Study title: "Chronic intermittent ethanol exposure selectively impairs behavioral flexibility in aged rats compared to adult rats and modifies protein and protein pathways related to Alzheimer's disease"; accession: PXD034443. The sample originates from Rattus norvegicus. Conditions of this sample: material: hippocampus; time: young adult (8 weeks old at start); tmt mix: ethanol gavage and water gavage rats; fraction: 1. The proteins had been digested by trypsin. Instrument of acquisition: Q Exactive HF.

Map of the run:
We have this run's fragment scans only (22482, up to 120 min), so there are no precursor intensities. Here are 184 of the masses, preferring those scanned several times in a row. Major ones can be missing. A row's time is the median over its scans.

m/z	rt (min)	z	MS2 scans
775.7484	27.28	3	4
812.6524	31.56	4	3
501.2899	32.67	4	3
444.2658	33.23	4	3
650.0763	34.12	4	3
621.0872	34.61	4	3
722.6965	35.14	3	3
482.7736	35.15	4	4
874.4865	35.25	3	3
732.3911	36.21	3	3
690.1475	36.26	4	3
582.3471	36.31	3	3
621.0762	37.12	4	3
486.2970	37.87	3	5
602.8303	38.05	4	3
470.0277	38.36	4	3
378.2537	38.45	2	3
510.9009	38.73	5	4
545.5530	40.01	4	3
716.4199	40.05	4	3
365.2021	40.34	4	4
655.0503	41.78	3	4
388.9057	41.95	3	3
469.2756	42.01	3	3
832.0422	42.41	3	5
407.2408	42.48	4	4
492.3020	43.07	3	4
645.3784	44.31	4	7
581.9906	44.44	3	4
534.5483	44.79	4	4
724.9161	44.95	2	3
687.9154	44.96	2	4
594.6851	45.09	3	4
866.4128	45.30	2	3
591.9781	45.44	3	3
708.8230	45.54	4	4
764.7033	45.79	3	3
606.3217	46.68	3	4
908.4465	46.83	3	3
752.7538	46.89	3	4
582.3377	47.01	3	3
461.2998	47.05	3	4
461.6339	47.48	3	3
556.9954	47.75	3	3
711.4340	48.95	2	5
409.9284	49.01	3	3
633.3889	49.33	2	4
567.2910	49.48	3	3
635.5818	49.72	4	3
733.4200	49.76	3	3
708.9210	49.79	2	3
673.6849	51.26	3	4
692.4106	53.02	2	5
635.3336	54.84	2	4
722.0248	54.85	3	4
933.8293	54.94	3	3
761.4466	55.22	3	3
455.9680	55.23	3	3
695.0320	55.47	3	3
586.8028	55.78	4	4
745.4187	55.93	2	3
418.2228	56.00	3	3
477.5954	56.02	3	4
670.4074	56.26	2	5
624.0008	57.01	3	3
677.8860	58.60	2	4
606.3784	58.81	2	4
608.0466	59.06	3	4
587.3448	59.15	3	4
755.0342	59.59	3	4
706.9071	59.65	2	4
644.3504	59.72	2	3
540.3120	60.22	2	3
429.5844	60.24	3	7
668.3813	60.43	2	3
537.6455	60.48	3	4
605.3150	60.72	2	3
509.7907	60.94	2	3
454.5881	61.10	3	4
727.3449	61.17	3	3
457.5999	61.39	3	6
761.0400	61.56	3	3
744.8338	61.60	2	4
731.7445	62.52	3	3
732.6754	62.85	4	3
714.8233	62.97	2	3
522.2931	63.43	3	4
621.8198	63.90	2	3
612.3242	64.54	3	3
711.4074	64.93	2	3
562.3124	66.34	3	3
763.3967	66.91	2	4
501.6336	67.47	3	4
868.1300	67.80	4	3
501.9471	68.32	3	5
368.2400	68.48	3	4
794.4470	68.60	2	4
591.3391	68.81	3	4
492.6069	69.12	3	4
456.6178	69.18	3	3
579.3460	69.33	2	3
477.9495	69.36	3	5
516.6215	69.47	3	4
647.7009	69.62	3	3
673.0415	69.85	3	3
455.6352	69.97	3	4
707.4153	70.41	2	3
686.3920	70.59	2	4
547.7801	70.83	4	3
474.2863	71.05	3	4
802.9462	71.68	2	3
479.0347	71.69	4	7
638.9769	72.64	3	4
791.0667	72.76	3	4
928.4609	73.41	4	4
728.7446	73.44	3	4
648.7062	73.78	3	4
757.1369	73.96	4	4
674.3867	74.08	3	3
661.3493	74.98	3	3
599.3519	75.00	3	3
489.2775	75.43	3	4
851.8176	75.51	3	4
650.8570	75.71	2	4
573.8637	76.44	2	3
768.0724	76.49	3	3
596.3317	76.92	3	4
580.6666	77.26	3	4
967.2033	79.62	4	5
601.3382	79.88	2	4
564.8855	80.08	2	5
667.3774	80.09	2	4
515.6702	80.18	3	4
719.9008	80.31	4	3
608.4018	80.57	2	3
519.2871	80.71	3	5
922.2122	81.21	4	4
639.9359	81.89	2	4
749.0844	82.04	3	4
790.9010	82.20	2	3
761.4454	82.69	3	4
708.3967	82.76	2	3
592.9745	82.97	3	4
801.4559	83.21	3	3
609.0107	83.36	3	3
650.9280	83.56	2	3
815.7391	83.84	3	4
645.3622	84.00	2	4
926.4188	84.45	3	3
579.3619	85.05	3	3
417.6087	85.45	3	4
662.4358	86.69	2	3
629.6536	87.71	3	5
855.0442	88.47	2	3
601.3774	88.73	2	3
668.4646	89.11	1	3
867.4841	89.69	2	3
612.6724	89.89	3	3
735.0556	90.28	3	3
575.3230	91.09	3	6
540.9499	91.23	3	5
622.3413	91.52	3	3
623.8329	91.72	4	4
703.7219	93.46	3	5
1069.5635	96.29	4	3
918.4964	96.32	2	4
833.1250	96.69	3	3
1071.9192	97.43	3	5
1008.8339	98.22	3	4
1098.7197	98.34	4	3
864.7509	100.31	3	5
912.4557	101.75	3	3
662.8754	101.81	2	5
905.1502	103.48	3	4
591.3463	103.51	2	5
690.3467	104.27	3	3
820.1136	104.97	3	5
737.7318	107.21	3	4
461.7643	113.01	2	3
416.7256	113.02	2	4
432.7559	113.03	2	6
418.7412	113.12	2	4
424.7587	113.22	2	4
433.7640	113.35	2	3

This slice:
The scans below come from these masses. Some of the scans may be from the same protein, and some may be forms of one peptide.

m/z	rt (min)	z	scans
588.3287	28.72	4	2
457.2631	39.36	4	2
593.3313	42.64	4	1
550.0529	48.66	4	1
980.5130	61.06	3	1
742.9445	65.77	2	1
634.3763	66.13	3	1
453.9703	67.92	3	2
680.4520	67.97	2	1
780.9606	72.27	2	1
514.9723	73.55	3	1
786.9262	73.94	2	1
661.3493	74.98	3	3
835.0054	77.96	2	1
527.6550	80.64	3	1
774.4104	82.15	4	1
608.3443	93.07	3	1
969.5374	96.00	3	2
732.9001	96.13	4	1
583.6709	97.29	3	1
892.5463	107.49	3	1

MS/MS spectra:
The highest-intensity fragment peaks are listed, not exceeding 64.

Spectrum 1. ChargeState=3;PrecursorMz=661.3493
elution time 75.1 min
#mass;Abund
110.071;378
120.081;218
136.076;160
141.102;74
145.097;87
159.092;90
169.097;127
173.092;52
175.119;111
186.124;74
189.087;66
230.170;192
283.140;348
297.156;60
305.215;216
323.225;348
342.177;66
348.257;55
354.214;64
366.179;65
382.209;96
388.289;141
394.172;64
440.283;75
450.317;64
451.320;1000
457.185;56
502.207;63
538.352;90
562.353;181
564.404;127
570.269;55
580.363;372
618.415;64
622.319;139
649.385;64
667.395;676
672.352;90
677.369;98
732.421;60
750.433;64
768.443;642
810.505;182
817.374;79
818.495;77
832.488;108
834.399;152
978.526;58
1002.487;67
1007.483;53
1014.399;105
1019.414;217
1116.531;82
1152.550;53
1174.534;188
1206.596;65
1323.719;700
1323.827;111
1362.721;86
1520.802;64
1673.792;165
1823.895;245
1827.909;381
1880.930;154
Candidate: LGGNC[Carbamidomethyl]IFAPANVTSEK[TMTpro], probability 90%
Source protein: 3-hydroxyacyl-CoA dehydrogenase type-2 (Hsd17b10, O70351)
Peak assignments: 451.320 is y1, 580.363 is y2, 667.395 is y3, 768.443 is y4, 342.177 is b4, 502.207 is b5, 562.353 is y2-H2O, 649.385 is y3-H2O, 750.433 is y4-H2O, 283.140 is int. PAN, 382.209 is int. PANV, 120.081 is imm F, 305.215 is tag ion

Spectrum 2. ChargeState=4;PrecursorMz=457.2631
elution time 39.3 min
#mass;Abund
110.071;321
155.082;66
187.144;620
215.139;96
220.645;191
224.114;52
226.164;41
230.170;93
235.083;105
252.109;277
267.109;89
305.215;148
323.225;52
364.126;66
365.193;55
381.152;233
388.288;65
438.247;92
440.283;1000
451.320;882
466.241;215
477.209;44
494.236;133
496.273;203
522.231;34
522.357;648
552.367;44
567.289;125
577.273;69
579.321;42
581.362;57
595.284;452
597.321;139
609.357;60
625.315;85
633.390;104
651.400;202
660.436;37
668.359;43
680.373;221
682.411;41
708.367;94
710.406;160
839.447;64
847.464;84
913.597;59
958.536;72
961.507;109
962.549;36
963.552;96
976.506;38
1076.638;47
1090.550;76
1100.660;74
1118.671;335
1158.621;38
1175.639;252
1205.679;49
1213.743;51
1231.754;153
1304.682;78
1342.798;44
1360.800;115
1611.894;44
Candidate: [TMTpro]-TLNHEIYEAK[TMTpro], probability 90%
Source protein: Amine oxidase [flavin-containing] B (Maob, P19643)
Peak assignments: 451.320 is y1, 226.164 is y1^2+, 522.357 is y2, 651.400 is y3, 633.390 is b3, 1175.639 is b7, 1304.682 is b8, 1158.621 is b7-NH3, 579.321 is b7-H2O^2+, 365.193 is int. LNH, 381.152 is int. NHE, 494.236 is int. LNHE, 110.071 is imm H, 305.215 is tag ion

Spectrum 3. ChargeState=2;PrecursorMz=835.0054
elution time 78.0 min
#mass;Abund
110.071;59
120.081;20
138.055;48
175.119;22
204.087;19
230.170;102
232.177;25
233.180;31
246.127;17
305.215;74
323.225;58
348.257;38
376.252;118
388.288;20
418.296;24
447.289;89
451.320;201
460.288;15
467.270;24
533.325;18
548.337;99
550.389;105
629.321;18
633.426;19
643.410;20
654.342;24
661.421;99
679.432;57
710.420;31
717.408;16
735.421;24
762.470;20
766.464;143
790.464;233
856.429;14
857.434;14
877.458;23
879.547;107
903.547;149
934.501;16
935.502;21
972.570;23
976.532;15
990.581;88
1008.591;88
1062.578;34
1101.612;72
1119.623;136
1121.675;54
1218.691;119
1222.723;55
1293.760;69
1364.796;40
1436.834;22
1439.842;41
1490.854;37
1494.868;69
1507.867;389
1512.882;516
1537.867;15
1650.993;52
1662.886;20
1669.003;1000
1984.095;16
Candidate: [TMTpro]-AATLELSEVK[TMTpro], probability 99%
Source protein: Golgin A3 (Golga3, D3ZLD5)
Peak assignments: 451.320 is y1, 550.389 is y2, 679.432 is y3, 766.464 is y4, 879.547 is y5, 1008.591 is y6, 1121.675 is y7, 1222.723 is y8, 1293.760 is y9, 376.252 is b1, 447.289 is b2, 548.337 is b3, 661.421 is b4, 790.464 is b5, 903.547 is b6, 990.581 is b7, 1119.623 is b8, 1218.691 is b9, 643.410 is b4-H2O, 972.570 is b7-H2O, 1101.612 is b8-H2O, 348.257 is a1, 633.426 is a4, 762.470 is a5, 1669.003 is prec, 305.215 is tag ion

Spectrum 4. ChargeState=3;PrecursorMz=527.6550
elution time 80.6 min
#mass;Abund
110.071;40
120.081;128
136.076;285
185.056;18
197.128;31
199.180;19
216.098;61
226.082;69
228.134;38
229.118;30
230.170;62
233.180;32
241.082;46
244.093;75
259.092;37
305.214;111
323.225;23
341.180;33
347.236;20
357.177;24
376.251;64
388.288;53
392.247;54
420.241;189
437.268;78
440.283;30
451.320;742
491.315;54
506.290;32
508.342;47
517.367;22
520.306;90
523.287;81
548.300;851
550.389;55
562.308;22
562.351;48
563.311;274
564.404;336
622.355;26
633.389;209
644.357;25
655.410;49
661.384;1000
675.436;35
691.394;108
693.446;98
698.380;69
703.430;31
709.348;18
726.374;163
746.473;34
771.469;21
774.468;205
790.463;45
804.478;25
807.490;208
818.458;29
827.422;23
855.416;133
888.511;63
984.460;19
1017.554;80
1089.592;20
Candidate: [TMTpro]-DQLINELK[TMTpro], probability 99%
Source protein: Golgin A3 (Golga3, D3ZLD5)
Peak assignments: 451.320 is y1, 564.404 is y2, 693.446 is y3, 807.490 is y4, 420.241 is b1, 548.300 is b2, 661.384 is b3, 774.468 is b4, 888.511 is b5, 1017.554 is b6, 675.436 is y3-H2O, 790.463 is y4-NH3, 644.357 is b3-NH3, 392.247 is a1, 520.306 is a2, 633.389 is a3, 746.473 is a4, 216.098 is int. NE-CO, 226.082 is int. NE-H2O, 228.134 is int. IN, 244.093 is int. NE, 357.177 is int. INE, 305.214 is tag ion

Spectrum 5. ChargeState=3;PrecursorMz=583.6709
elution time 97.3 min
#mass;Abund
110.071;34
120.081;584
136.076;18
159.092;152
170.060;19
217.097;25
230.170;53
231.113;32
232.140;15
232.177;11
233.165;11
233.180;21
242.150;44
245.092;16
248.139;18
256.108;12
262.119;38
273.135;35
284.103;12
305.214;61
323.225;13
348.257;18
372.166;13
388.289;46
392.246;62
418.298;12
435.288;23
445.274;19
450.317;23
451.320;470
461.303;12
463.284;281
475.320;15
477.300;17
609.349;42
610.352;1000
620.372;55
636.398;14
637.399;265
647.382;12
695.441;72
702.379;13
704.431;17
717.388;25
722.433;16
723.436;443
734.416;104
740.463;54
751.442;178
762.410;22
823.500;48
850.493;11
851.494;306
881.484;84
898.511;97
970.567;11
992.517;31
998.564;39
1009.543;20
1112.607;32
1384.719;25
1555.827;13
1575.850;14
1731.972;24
Candidate: [TMTpro]-SAFLQFNWK[TMTpro], probability 99%
Source protein: Spectrin alpha chain, non-erythrocytic 1 (Sptan1, P16086)
Peak assignments: 451.320 is y1, 637.399 is y2, 751.442 is y3, 898.511 is y4, 392.246 is b1, 463.284 is b2, 610.352 is b3, 723.436 is b4, 851.494 is b5, 998.564 is b6, 1112.607 is b7, 620.372 is y2-NH3, 734.416 is y3-NH3, 881.484 is y4-NH3, 1009.543 is y5-NH3, 445.274 is b2-H2O, 435.288 is a2, 695.441 is a4, 823.500 is a5, 970.567 is a6, 242.150 is int. LQ, 262.119 is int. FN, 120.081 is imm F, 159.092 is imm W, 305.214 is tag ion

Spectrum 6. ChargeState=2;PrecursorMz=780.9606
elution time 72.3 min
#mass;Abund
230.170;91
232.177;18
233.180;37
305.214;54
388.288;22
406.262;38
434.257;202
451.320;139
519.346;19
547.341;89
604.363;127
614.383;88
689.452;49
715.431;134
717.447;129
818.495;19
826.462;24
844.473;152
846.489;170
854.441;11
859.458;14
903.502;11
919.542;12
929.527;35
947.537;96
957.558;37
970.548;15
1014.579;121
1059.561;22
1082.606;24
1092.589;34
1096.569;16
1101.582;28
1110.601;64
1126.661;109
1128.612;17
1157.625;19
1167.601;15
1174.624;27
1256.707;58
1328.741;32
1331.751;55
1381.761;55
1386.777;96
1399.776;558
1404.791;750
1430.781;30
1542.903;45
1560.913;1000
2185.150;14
Candidate: [TMTpro]-ELGLETYK[TMTpro], probability 50%; alternatively [TMTpro]-ELGIETYK[TMTpro], probability 50%
The I/L forms fit the peaks equally well.
Source protein: Amine oxidase [flavin-containing] B (Maob, P19643) (or a close relative)
Peak assignments, assuming the first: 451.320 is y1, 614.383 is y2, 715.431 is y3, 844.473 is y4, 957.558 is y5, 1014.579 is y6, 434.257 is b1, 547.341 is b2, 604.363 is b3, 717.447 is b4, 846.489 is b5, 947.537 is b6, 1110.601 is b7, 826.462 is y4-H2O, 929.527 is b6-H2O, 1092.589 is b7-H2O, 406.262 is a1, 519.346 is a2, 689.452 is a4, 818.495 is a5, 919.542 is a6, 1082.606 is a7, 1560.913 is prec, 305.214 is tag ion

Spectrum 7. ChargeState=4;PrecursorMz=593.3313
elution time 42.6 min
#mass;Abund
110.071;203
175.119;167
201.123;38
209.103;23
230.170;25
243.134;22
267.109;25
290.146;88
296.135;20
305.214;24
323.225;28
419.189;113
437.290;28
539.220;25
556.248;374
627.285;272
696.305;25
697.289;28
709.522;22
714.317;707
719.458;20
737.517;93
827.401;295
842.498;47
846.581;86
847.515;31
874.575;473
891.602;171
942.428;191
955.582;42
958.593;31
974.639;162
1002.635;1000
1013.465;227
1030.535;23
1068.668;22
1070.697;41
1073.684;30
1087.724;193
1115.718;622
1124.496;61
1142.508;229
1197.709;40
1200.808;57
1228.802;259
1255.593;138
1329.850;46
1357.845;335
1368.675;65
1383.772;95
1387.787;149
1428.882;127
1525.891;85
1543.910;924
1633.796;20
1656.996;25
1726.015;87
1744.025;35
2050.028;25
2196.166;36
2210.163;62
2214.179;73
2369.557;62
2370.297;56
Candidate: [TMTpro]-K[TMTpro]HQLLEADISAHEDR, probability 99%
Source protein: Spectrin alpha chain, non-erythrocytic 1 (Sptan1, P16086)
Peak assignments: 175.119 is y1, 290.146 is y2, 419.189 is y3, 556.248 is y4, 627.285 is y5, 714.317 is y6, 827.401 is y7, 942.428 is y8, 1013.465 is y9, 1142.508 is y10, 1255.593 is y11, 1368.675 is y12, 1633.796 is y14, 737.517 is b1, 874.575 is b2, 1002.635 is b3, 1115.718 is b4, 1228.802 is b5, 1357.845 is b6, 1428.882 is b7, 1543.910 is b8, 1656.996 is b9, 1744.025 is b10, 539.220 is y4-NH3, 696.305 is y6-H2O, 697.289 is y6-NH3, 1124.496 is y10-H2O, 1525.891 is b8-H2O, 1726.015 is b10-H2O, 709.522 is a1, 846.581 is a2, 974.639 is a3, 1087.724 is a4, 1200.808 is a5, 1329.850 is a6, 2370.297 is prec, 201.123 is int. IS, 209.103 is int. AH, 243.134 is int. LE, 267.109 is int. HE, 296.135 is int. SAH, 110.071 is imm H, 305.214 is tag ion

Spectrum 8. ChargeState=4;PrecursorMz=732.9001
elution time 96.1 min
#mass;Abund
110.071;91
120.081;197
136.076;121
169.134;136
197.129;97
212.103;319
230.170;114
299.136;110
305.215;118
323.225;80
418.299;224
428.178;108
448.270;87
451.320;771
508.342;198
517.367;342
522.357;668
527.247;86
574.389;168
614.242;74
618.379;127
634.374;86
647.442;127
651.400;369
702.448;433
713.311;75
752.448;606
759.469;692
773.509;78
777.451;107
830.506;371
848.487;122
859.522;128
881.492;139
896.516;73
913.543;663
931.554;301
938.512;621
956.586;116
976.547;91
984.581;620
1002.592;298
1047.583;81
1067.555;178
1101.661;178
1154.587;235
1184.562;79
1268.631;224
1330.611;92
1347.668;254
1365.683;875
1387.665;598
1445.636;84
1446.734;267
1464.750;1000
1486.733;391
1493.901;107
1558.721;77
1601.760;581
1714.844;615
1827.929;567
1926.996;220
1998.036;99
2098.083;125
Candidate: [TMTpro]-LVGQGATAVLLDVPNSEGETEAK[TMTpro], carrying a sodium ion in place of a proton (+21.982 Da) at an undetermined site, probability 90%
Source protein: 3-hydroxyacyl-CoA dehydrogenase type-2 (Hsd17b10, O70351)
Peak assignments: 451.320 is y1, 522.357 is y2, 651.400 is y3, 752.448 is y4, 881.492 is y5, 938.512 is y6, 1067.555 is y7, 1154.587 is y8, 1268.631 is y9, 1365.683 is y10, 1464.750 is y11, 1601.760 is y12, 1714.844 is y13, 1827.929 is y14, 1926.996 is y15, 1998.036 is y16, 418.299 is b1, 517.367 is b2, 574.389 is b3, 702.448 is b4, 759.469 is b5, 830.506 is b6, 931.554 is b7, 1002.592 is b8, 1101.661 is b9, 634.374 is y3-NH3, 1347.668 is y10-H2O, 1446.734 is y11-H2O, 913.543 is b7-H2O, 984.581 is b8-H2O, 169.134 is int. VP-CO, 197.129 is int. VP, 212.103 is int. PN, 299.136 is int. PNS, 428.178 is int. PNSE, 614.242 is int. PNSEGE, 305.215 is tag ion

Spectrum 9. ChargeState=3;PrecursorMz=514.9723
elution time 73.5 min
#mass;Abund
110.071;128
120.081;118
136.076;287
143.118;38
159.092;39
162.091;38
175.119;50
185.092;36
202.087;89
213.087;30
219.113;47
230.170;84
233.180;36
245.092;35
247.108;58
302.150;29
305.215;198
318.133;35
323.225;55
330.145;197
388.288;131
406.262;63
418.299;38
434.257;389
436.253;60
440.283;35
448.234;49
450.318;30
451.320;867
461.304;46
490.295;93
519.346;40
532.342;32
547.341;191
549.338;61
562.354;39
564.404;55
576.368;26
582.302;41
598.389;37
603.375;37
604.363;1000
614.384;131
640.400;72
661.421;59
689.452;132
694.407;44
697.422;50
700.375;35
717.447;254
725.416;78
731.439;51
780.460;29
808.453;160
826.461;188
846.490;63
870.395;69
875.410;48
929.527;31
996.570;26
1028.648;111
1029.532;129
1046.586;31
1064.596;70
Candidate: [TMTpro]-ELGLET[Dehydrated]YK[TMTpro], probability 45%; alternatively [TMTpro]-ELGIET[Dehydrated]YK[TMTpro], probability 45%
The I/L forms fit the peaks equally well.
Source protein: Amine oxidase [flavin-containing] B (Maob, P19643) (or a close relative)
Peak assignments, assuming the first: 451.320 is y1, 614.384 is y2, 697.422 is y3, 826.461 is y4, 996.570 is y6, 434.257 is b1, 547.341 is b2, 604.363 is b3, 717.447 is b4, 846.490 is b5, 929.527 is b6, 808.453 is y4-H2O, 406.262 is a1, 519.346 is a2, 576.368 is a3, 689.452 is a4, 185.092 is int. ET[Dehydrated]-CO, 213.087 is int. ET[Dehydrated], 219.113 is int. T[Dehydrated]Y-CO, 247.108 is int. T[Dehydrated]Y, 136.076 is imm Y, 305.215 is tag ion

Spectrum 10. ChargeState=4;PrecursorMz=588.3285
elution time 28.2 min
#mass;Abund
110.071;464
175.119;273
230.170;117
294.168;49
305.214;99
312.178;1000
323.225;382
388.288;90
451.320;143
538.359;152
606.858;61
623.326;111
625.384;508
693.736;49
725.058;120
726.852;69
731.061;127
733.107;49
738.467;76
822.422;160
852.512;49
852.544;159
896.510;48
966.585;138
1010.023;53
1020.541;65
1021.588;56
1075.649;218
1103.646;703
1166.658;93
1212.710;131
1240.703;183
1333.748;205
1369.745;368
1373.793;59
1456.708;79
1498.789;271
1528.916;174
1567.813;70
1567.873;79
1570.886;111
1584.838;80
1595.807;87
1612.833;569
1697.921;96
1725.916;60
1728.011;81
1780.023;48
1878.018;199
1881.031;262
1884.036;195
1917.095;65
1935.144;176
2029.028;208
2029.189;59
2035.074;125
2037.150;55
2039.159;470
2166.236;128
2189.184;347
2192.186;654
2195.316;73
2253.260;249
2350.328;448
Candidate: [TMTpro]-K[TMTpro]N[Deamidated]NHHEENISSK[TMTpro], probability 95%
Source protein: Spectrin alpha chain, non-erythrocytic 1 (Sptan1, P16086)
Peak assignments: 451.320 is y1, 625.384 is y3, 738.467 is y4, 852.512 is y5, 852.544 is b2, 966.585 is b3, 1103.646 is b4, 1240.703 is b5, 1369.745 is b6, 1498.789 is b7, 1612.833 is b8, 1725.916 is b9, 1595.807 is b8-NH3, 1075.649 is a4, 1212.710 is a5, 1584.838 is a8, 1697.921 is a9, 110.071 is imm H, 305.214 is tag ion

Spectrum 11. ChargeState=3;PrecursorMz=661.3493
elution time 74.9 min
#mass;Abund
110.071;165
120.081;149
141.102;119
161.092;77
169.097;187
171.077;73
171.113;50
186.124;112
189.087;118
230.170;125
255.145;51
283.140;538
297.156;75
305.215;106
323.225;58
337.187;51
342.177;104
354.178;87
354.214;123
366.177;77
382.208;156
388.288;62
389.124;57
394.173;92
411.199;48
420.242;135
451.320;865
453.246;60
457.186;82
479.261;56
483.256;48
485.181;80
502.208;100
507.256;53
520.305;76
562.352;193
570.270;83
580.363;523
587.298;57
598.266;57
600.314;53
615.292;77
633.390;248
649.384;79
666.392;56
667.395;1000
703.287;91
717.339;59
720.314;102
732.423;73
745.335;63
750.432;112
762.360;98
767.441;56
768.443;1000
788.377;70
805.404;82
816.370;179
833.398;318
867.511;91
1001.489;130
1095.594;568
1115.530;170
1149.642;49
The same precursor as scan 1 and at about the same time. The peaks in common include scan 1's b4, b5, y1, y2, y3 and y4.
Candidate: LGGNC[Carbamidomethyl]IFAPANVTSEK[TMTpro], probability 99%
Source protein: 3-hydroxyacyl-CoA dehydrogenase type-2 (Hsd17b10, O70351)
Peak assignments: 451.320 is y1, 580.363 is y2, 667.395 is y3, 768.443 is y4, 867.511 is y5, 1149.642 is y8, 171.113 is b2, 342.177 is b4, 502.208 is b5, 615.292 is b6, 762.360 is b7, 833.398 is b8, 1001.489 is b10, 1115.530 is b11, 562.352 is y2-H2O, 649.384 is y3-H2O, 750.432 is y4-H2O, 485.181 is b5-NH3, 598.266 is b6-NH3, 745.335 is b7-NH3, 816.370 is b8-NH3, 587.298 is a6, 805.404 is a8, 141.102 is int. AP-CO, 161.092 is int. TS-CO, 169.097 is int. AP, 171.077 is int. TS-H2O, 189.087 is int. TS, 283.140 is int. PAN, 354.178 is int. APAN, 382.208 is int. PANV, 389.124 is int. GGNC[Carbamidomethyl], 483.256 is int. PANVT, 120.081 is imm F, 305.215 is tag ion

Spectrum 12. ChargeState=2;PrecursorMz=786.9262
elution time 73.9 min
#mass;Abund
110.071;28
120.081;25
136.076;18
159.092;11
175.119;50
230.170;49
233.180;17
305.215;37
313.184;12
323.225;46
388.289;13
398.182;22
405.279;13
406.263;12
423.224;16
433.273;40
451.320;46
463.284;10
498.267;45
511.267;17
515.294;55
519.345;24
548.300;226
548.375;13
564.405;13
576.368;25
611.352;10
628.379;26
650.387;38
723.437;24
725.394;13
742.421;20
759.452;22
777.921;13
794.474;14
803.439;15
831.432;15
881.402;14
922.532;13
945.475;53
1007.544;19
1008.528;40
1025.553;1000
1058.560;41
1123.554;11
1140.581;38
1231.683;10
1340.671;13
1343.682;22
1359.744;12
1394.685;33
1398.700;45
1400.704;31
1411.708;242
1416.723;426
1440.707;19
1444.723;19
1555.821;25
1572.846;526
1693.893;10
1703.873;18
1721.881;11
Candidate: [TMTpro]-QDPWNLPSGVR, probability 99%
Source protein: Phosphatidylinositol-3,4,5-trisphosphate-dependent Rac exchange factor 2 (Prex2, A0ABK0L6V7)
Peak assignments: 175.119 is y1, 515.294 is y5, 628.379 is y6, 742.421 is y7, 1025.553 is y9, 1140.581 is y10, 433.273 is b1, 548.300 is b2, 831.432 is b4, 945.475 is b5, 1058.560 is b6, 498.267 is y5-NH3, 611.352 is y6-NH3, 725.394 is y7-NH3, 1007.544 is y9-H2O, 1008.528 is y9-NH3, 1123.554 is y10-NH3, 405.279 is a1, 803.439 is a4, 777.921 is prec-H2O^2+, 1572.846 is prec, 398.182 is int. PWN, 511.267 is int. PWNL, 159.092 is imm W, 305.215 is tag ion

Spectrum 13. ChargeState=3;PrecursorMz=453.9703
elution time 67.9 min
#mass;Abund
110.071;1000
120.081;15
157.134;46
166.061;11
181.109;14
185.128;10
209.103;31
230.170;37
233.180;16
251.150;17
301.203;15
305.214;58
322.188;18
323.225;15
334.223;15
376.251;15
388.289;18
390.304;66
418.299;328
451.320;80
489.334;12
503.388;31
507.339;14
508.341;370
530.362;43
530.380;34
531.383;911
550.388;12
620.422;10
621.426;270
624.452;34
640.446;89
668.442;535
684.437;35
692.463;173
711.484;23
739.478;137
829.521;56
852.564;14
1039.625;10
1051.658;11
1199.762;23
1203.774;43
Candidate: [TMTpro]-ILHAIGK[TMTpro], probability 60%; alternatively [TMTpro]-ILHALGK[TMTpro], probability 40%
The I/L forms fit the peaks equally well.
Source protein: Amine oxidase [flavin-containing] B (Maob, P19643) (or a close relative)
Peak assignments, assuming the first: 451.320 is y1, 508.341 is y2, 621.426 is y3, 692.463 is y4, 829.521 is y5, 418.299 is b1, 531.383 is b2, 668.442 is b3, 739.478 is b4, 852.564 is b5, 390.304 is a1, 503.388 is a2, 640.446 is a3, 711.484 is a4, 157.134 is int. AI-CO, 181.109 is int. HA-CO, 185.128 is int. AI, 209.103 is int. HA, 251.150 is int. LH, 322.188 is int. LHA, 110.071 is imm H, 305.214 is tag ion

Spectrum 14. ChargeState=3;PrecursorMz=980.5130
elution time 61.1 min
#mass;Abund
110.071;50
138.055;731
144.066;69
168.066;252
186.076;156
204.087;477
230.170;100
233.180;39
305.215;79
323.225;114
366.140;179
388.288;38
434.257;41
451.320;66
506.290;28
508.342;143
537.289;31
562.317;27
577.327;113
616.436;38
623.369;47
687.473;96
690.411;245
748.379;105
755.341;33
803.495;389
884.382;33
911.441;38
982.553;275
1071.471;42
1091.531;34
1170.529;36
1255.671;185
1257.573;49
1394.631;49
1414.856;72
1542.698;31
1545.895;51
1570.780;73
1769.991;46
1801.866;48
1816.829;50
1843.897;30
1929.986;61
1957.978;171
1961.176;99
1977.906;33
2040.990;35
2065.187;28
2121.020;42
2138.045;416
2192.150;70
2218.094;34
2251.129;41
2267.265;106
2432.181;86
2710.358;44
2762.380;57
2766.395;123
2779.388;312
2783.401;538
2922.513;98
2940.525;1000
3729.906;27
Candidate: [TMTpro]-EQADYC[Carbamidomethyl]VSHMK[TMTpro]PYVDGK[TMTpro], probability 99%
Source protein: Spectrin alpha chain, non-erythrocytic 1 (Sptan1, P16086)
Peak assignments: 451.320 is y1, 508.342 is y2, 623.369 is y3, 982.553 is y6, 1414.856 is y7, 1545.895 is y8, 1769.991 is y10, 2192.150 is y13, 434.257 is b1, 562.317 is b2, 748.379 is b4, 911.441 is b5, 1071.471 is b6, 1257.573 is b8, 1394.631 is b9, 1957.978 is b11, 2218.094 is b13, 2432.181 is b15, 1929.986 is a11, 110.071 is imm H, 305.215 is tag ion

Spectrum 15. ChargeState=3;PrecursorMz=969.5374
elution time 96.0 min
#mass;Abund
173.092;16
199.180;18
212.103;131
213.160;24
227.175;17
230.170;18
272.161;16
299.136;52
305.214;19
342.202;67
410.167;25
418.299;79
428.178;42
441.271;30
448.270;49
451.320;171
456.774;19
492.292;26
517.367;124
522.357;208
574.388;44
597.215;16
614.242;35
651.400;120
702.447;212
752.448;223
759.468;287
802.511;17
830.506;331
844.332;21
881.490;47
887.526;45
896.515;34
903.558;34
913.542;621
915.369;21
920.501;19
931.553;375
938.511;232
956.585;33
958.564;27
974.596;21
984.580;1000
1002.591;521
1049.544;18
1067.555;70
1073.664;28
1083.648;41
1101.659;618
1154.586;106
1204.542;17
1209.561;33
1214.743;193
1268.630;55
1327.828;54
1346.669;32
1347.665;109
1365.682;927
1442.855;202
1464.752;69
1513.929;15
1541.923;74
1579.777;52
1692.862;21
Against scan 8, this peptide measures about 21.98 Da lighter. The peaks in common include that scan's y4, y5, y6, y7, y8, y9, y10 and y11. Shifted by that mass: scan 8's y12 to 1579.777, y13 to 1692.862.
Candidate: [TMTpro]-LVGQGATAVLLDVPNSEGETEAK[TMTpro], probability 99%
Source protein: 3-hydroxyacyl-CoA dehydrogenase type-2 (Hsd17b10, O70351)
Peak assignments: 451.320 is y1, 522.357 is y2, 651.400 is y3, 752.448 is y4, 881.490 is y5, 938.511 is y6, 1067.555 is y7, 1154.586 is y8, 1268.630 is y9, 1365.682 is y10, 1464.752 is y11, 1579.777 is y12, 1692.862 is y13, 418.299 is b1, 517.367 is b2, 574.388 is b3, 702.447 is b4, 759.468 is b5, 830.506 is b6, 931.553 is b7, 1002.591 is b8, 1101.659 is b9, 1214.743 is b10, 1327.828 is b11, 1442.855 is b12, 1541.923 is b13, 920.501 is y6-H2O, 1049.544 is y7-H2O, 1347.665 is y10-H2O, 913.542 is b7-H2O, 984.580 is b8-H2O, 1083.648 is b9-H2O, 802.511 is a6, 903.558 is a7, 974.596 is a8, 1073.664 is a9, 1513.929 is a13, 173.092 is int. AT, 199.180 is int. LL-CO, 212.103 is int. PN, 213.160 is int. VL, 227.175 is int. LL, 272.161 is int. TAV, 299.136 is int. PNS, 342.202 is int. LLD, 428.178 is int. PNSE, 441.271 is int. VLLD, 614.242 is int. PNSEGE, 305.214 is tag ion

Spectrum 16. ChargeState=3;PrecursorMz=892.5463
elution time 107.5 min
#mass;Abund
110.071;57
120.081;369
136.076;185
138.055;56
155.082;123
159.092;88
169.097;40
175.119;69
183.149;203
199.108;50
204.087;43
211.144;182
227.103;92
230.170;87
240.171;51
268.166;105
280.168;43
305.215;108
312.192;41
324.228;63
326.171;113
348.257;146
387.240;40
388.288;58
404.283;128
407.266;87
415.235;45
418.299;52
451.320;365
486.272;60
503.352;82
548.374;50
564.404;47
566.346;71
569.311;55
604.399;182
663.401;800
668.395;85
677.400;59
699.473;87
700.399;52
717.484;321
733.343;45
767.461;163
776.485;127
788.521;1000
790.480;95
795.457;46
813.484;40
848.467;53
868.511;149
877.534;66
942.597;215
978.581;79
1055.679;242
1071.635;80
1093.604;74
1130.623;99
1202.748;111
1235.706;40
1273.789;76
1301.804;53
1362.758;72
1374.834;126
Candidate: [TMTpro]-VVTIAPGLFATPLLTTLPDK[TMTpro], probability 99%
Source protein: 3-hydroxyacyl-CoA dehydrogenase type-2 (Hsd17b10, O70351)
Peak assignments: 451.320 is y1, 566.346 is y2, 663.401 is y3, 776.485 is y4, 877.534 is y5, 978.581 is y6, 1301.804 is y9, 404.283 is b1, 503.352 is b2, 604.399 is b3, 717.484 is b4, 788.521 is b5, 942.597 is b7, 1055.679 is b8, 1202.748 is b9, 1273.789 is b10, 1374.834 is b11, 699.473 is b4-H2O, 155.082 is int. PG, 169.097 is int. AP, 183.149 is int. PL-CO, 199.108 is int. TP, 211.144 is int. PL, 268.166 is int. PGL, 312.192 is int. TPL, 324.228 is int. PLL, 326.171 is int. LPD, 415.235 is int. PGLF, 486.272 is int. PGLFA, 120.081 is imm F, 305.215 is tag ion

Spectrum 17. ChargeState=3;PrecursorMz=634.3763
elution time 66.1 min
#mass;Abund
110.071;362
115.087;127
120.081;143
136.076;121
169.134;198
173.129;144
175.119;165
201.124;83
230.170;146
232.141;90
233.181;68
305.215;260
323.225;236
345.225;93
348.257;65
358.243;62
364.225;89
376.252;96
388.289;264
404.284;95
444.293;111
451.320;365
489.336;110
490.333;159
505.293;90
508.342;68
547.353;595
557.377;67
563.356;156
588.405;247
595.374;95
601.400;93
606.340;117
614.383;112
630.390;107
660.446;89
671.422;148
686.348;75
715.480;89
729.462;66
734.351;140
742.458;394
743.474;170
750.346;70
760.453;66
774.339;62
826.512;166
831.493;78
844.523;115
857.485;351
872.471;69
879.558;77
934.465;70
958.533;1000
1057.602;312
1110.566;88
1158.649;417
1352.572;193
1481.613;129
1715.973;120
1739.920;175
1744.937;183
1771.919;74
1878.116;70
Candidate: K[TMTpro]GGPVTVTDANLVLGR, probability 98%
Source protein: 5-oxoprolinase (Oplah, P97608)
Peak assignments: 175.119 is y1, 232.141 is y2, 345.225 is y3, 444.293 is y4, 557.377 is y5, 671.422 is y6, 742.458 is y7, 857.485 is y8, 958.533 is y9, 1057.602 is y10, 1158.649 is y11, 490.333 is b2, 547.353 is b3, 743.474 is b5, 844.523 is b6, 826.512 is b6-H2O, 715.480 is a5, 173.129 is int. VT-CO, 201.124 is int. VT, 305.215 is tag ion

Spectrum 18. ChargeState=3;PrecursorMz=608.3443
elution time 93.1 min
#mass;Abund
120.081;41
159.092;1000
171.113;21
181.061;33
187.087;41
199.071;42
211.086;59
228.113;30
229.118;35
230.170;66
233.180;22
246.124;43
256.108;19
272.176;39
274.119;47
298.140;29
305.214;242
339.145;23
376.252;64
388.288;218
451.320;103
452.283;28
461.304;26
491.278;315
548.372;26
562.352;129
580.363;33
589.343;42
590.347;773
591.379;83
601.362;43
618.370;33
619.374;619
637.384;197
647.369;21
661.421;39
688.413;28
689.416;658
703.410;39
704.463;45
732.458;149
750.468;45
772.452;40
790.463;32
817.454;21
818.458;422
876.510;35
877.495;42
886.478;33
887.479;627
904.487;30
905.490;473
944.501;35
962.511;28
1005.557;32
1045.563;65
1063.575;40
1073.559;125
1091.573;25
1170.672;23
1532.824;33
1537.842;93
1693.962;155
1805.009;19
Candidate: unknown

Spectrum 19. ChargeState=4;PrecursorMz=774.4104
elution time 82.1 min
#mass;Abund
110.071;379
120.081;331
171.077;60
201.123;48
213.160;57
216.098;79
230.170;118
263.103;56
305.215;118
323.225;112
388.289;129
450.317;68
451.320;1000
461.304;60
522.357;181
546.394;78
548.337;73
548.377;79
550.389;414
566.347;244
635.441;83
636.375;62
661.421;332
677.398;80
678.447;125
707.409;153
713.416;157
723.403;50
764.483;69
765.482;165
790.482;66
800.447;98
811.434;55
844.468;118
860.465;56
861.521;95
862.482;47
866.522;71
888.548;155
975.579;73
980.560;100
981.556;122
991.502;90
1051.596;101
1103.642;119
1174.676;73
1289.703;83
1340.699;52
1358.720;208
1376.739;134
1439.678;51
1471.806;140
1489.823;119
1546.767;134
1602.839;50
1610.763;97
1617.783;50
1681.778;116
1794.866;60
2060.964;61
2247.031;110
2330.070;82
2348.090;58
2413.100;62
Candidate: LK[TMTpro]DLNSQADSLMTSSAFDTSQVK[TMTpro], probability 99%
Source protein: Spectrin alpha chain, non-erythrocytic 1 (Sptan1, P16086)
Peak assignments: 451.320 is y1, 550.389 is y2, 678.447 is y3, 765.482 is y4, 866.522 is y5, 981.556 is y6, 546.394 is b2, 661.421 is b3, 888.548 is b5, 975.579 is b6, 1103.642 is b7, 1174.676 is b8, 1289.703 is b9, 1376.739 is b10, 1489.823 is b11, 1358.720 is b10-H2O, 1471.806 is b11-H2O, 1602.839 is b12-H2O, 201.123 is int. SL, 216.098 is int. SQ, 263.103 is int. FD, 548.337 is int. K[TMTpro]D, 120.081 is imm F, 305.215 is tag ion

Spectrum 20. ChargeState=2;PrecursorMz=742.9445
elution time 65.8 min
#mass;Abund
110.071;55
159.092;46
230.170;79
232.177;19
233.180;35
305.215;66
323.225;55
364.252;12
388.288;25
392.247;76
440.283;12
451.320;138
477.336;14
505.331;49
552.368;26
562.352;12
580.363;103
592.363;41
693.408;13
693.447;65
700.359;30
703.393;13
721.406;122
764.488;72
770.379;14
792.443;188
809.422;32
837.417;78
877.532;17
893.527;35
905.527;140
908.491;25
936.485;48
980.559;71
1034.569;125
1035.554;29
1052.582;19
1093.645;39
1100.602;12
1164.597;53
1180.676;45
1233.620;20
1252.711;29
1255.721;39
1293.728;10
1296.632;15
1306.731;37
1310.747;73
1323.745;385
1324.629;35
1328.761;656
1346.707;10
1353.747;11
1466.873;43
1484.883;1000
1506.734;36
Candidate: [TMTpro]-SLSEAIEK[TMTpro], probability 99%
Source protein: Similar to CG31653-PA, isoform CRA_a (Bltp3b, A6IFS5)
Peak assignments: 451.320 is y1, 580.363 is y2, 693.447 is y3, 764.488 is y4, 893.527 is y5, 980.559 is y6, 1093.645 is y7, 392.247 is b1, 505.331 is b2, 592.363 is b3, 721.406 is b4, 792.443 is b5, 905.527 is b6, 1034.569 is b7, 562.352 is y2-H2O, 703.393 is b4-H2O, 364.252 is a1, 477.336 is a2, 693.408 is a4, 877.532 is a6, 1484.883 is prec, 305.215 is tag ion

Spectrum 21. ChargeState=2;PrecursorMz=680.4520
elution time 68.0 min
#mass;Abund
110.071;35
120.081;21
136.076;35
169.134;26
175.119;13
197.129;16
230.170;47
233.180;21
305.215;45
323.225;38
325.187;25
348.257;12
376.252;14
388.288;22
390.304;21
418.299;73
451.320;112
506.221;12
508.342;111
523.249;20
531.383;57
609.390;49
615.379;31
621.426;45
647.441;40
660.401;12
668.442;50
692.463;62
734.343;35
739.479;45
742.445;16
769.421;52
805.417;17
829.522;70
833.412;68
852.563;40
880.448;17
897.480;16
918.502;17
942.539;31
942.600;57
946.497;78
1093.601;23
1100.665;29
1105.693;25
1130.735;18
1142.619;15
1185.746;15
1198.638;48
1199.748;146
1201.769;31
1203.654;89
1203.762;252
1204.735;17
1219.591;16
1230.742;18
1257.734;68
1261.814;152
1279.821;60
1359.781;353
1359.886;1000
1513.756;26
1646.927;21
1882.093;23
Candidate: [TMTpro]-ILHAIGK[TMTpro], probability 60%; alternatively [TMTpro]-ILHALGK[TMTpro], probability 40%
The I/L forms fit the peaks equally well.
Source protein: Amine oxidase [flavin-containing] B (Maob, P19643) (or a close relative)
Peak assignments, assuming the first: 451.320 is y1, 508.342 is y2, 621.426 is y3, 692.463 is y4, 829.522 is y5, 942.600 is y6, 418.299 is b1, 531.383 is b2, 668.442 is b3, 739.479 is b4, 852.563 is b5, 390.304 is a1, 110.071 is imm H, 305.215 is tag ion

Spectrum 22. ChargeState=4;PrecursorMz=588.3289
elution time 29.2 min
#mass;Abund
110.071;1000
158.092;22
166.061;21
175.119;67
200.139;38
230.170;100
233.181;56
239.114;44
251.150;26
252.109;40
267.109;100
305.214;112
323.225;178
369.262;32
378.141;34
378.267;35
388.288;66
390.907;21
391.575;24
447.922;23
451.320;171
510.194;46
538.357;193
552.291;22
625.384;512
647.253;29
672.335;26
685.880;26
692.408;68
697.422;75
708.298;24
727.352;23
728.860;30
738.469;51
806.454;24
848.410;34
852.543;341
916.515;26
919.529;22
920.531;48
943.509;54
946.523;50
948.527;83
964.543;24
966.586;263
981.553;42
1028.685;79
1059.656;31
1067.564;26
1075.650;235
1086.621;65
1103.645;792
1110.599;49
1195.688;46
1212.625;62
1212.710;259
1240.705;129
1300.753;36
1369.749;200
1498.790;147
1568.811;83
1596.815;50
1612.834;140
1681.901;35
The same precursor as scan 10. Recurring here: scan 10's b4, b5, b6, b7, b8, y1, y3 and y4.
Candidate: [TMTpro]-K[TMTpro]N[Deamidated]NHHEENISSK[TMTpro], probability 90%; alternatively [TMTpro]-K[TMTpro]NN[Deamidated]HHEENISSK[TMTpro], probability 5%
These differ only in where the modification sits.
Source protein: Spectrin alpha chain, non-erythrocytic 1 (Sptan1, P16086)
Peak assignments, assuming the first: 451.320 is y1, 538.357 is y2, 625.384 is y3, 738.469 is y4, 981.553 is y6, 1110.599 is y7, 369.262 is b1^2+, 852.543 is b2, 966.586 is b3, 1103.645 is b4, 1240.705 is b5, 1369.749 is b6, 1498.790 is b7, 1612.834 is b8, 1086.621 is b4-NH3, 1075.650 is a4, 1212.710 is a5, 239.114 is int. HE-CO, 252.109 is int. NH, 267.109 is int. HE, 510.194 is int. HEEN, 110.071 is imm H, 305.214 is tag ion

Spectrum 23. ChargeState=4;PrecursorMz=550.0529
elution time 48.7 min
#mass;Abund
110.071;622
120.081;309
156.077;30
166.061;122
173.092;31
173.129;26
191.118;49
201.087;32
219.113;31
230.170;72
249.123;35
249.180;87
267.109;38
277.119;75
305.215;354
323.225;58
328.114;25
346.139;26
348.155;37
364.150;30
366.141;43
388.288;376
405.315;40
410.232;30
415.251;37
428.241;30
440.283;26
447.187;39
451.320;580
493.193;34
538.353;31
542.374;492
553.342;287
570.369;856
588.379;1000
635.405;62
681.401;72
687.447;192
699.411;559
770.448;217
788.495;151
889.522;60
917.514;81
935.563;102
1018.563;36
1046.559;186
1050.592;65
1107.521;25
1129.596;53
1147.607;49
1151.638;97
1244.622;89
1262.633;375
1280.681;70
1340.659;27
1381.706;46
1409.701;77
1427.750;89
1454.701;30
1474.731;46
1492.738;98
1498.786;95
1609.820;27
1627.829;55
Candidate: K[TMTpro]HEAFETDFTVHK[TMTpro], probability 85%; alternatively [TMTpro]-KHEAFETDFTVHK[TMTpro], probability 10%
These differ only in where the modification sits.
Source protein: Spectrin alpha chain, non-erythrocytic 1 (Sptan1, P16086)
Peak assignments, assuming the first: 451.320 is y1, 588.379 is y2, 687.447 is y3, 788.495 is y4, 935.563 is y5, 1050.592 is y6, 1151.638 is y7, 1280.681 is y8, 1427.750 is y9, 1498.786 is y10, 1627.829 is y11, 570.369 is b2, 699.411 is b3, 770.448 is b4, 917.514 is b5, 1046.559 is b6, 1147.607 is b7, 1262.633 is b8, 1409.701 is b9, 1609.820 is b11, 553.342 is b2-NH3, 681.401 is b3-H2O, 1129.596 is b7-H2O, 1244.622 is b8-H2O, 1492.738 is b10-H2O, 405.315 is a1, 542.374 is a2, 889.522 is a5, 1018.563 is a6, 1381.706 is a9, 173.092 is int. EA-CO, 191.118 is int. AF-CO, 201.087 is int. EA, 219.113 is int. AF, 249.123 is int. FT, 267.109 is int. HE, 277.119 is int. FE, 346.139 is int. TDF-H2O, 348.155 is int. EAF, 364.150 is int. TDF, 493.193 is int. FETD, 110.071 is imm H, 120.081 is imm F, 305.215 is tag ion

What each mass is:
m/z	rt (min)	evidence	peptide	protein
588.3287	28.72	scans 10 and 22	[TMTpro]-K[TMTpro]N[Deamidated]NHHEENISSK[TMTpro]	Sptan1
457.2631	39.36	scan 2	[TMTpro]-TLNHEIYEAK[TMTpro]	Maob
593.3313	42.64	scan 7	[TMTpro]-K[TMTpro]HQLLEADISAHEDR	Sptan1
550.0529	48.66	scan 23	K[TMTpro]HEAFETDFTVHK[TMTpro] (site uncertain)	Sptan1
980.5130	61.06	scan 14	[TMTpro]-EQADYC[Carbamidomethyl]VSHMK[TMTpro]PYVDGK[TMTpro]	Sptan1
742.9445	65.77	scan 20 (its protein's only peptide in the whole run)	[TMTpro]-SLSEAIEK[TMTpro]	Bltp3b (rests on one peptide)
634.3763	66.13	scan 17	K[TMTpro]GGPVTVTDANLVLGR	Oplah
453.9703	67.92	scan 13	[TMTpro]-ILHAIGK[TMTpro] (I or L uncertain)	Maob (or a close relative)
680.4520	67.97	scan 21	[TMTpro]-ILHAIGK[TMTpro] (I or L uncertain)	Maob (or a close relative)
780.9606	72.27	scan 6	[TMTpro]-ELGLETYK[TMTpro] (I or L uncertain)	Maob (or a close relative)
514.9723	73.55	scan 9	[TMTpro]-ELGLET[Dehydrated]YK[TMTpro] (I or L uncertain)	Maob (or a close relative)
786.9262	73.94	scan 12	[TMTpro]-QDPWNLPSGVR	Prex2
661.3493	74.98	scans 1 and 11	LGGNC[Carbamidomethyl]IFAPANVTSEK[TMTpro]	Hsd17b10
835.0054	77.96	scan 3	[TMTpro]-AATLELSEVK[TMTpro]	Golga3
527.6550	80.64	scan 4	[TMTpro]-DQLINELK[TMTpro]	Golga3
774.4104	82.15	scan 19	LK[TMTpro]DLNSQADSLMTSSAFDTSQVK[TMTpro]	Sptan1
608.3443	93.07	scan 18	not assigned	-
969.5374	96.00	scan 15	[TMTpro]-LVGQGATAVLLDVPNSEGETEAK[TMTpro]	Hsd17b10
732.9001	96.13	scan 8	[TMTpro]-LVGQGATAVLLDVPNSEGETEAK[TMTpro] and a sodium ion in place of a proton (+21.982 Da), position not fixed by the fragments	Hsd17b10
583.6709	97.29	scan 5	[TMTpro]-SAFLQFNWK[TMTpro]	Sptan1
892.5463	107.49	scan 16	[TMTpro]-VVTIAPGLFATPLLTTLPDK[TMTpro]	Hsd17b10

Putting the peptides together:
- Scans 1, 8, 11, 15 and 16: 3 peptides of 3-hydroxyacyl-CoA dehydrogenase type-2 (Hsd17b10, O70351). These scans cover residues 30-52, 54-69 and 193-212 of its 261 residues.
- Scans 2, 6, 9, 13 and 21: 3 peptides of Amine oxidase [flavin-containing] B (Maob, P19643). These scans cover residues 74-81, 249-258 and 450-456 of its 520 residues. 2 of the peptides could also come from a close relative.
- Scans 3 and 4: 2 peptides of Golgin A3 (Golga3, D3ZLD5). These scans cover residues 859-866 and 1207-1216 of its 1487 residues.
- Scans 5, 7, 10, 14, 19, 22 and 23: 6 peptides of Spectrin alpha chain, non-erythrocytic 1 (Sptan1, P16086). These scans cover residues 1699-1736, 1911-1923, 1939-1950, 1976-1984 and 2436-2452 of its 2472 residues.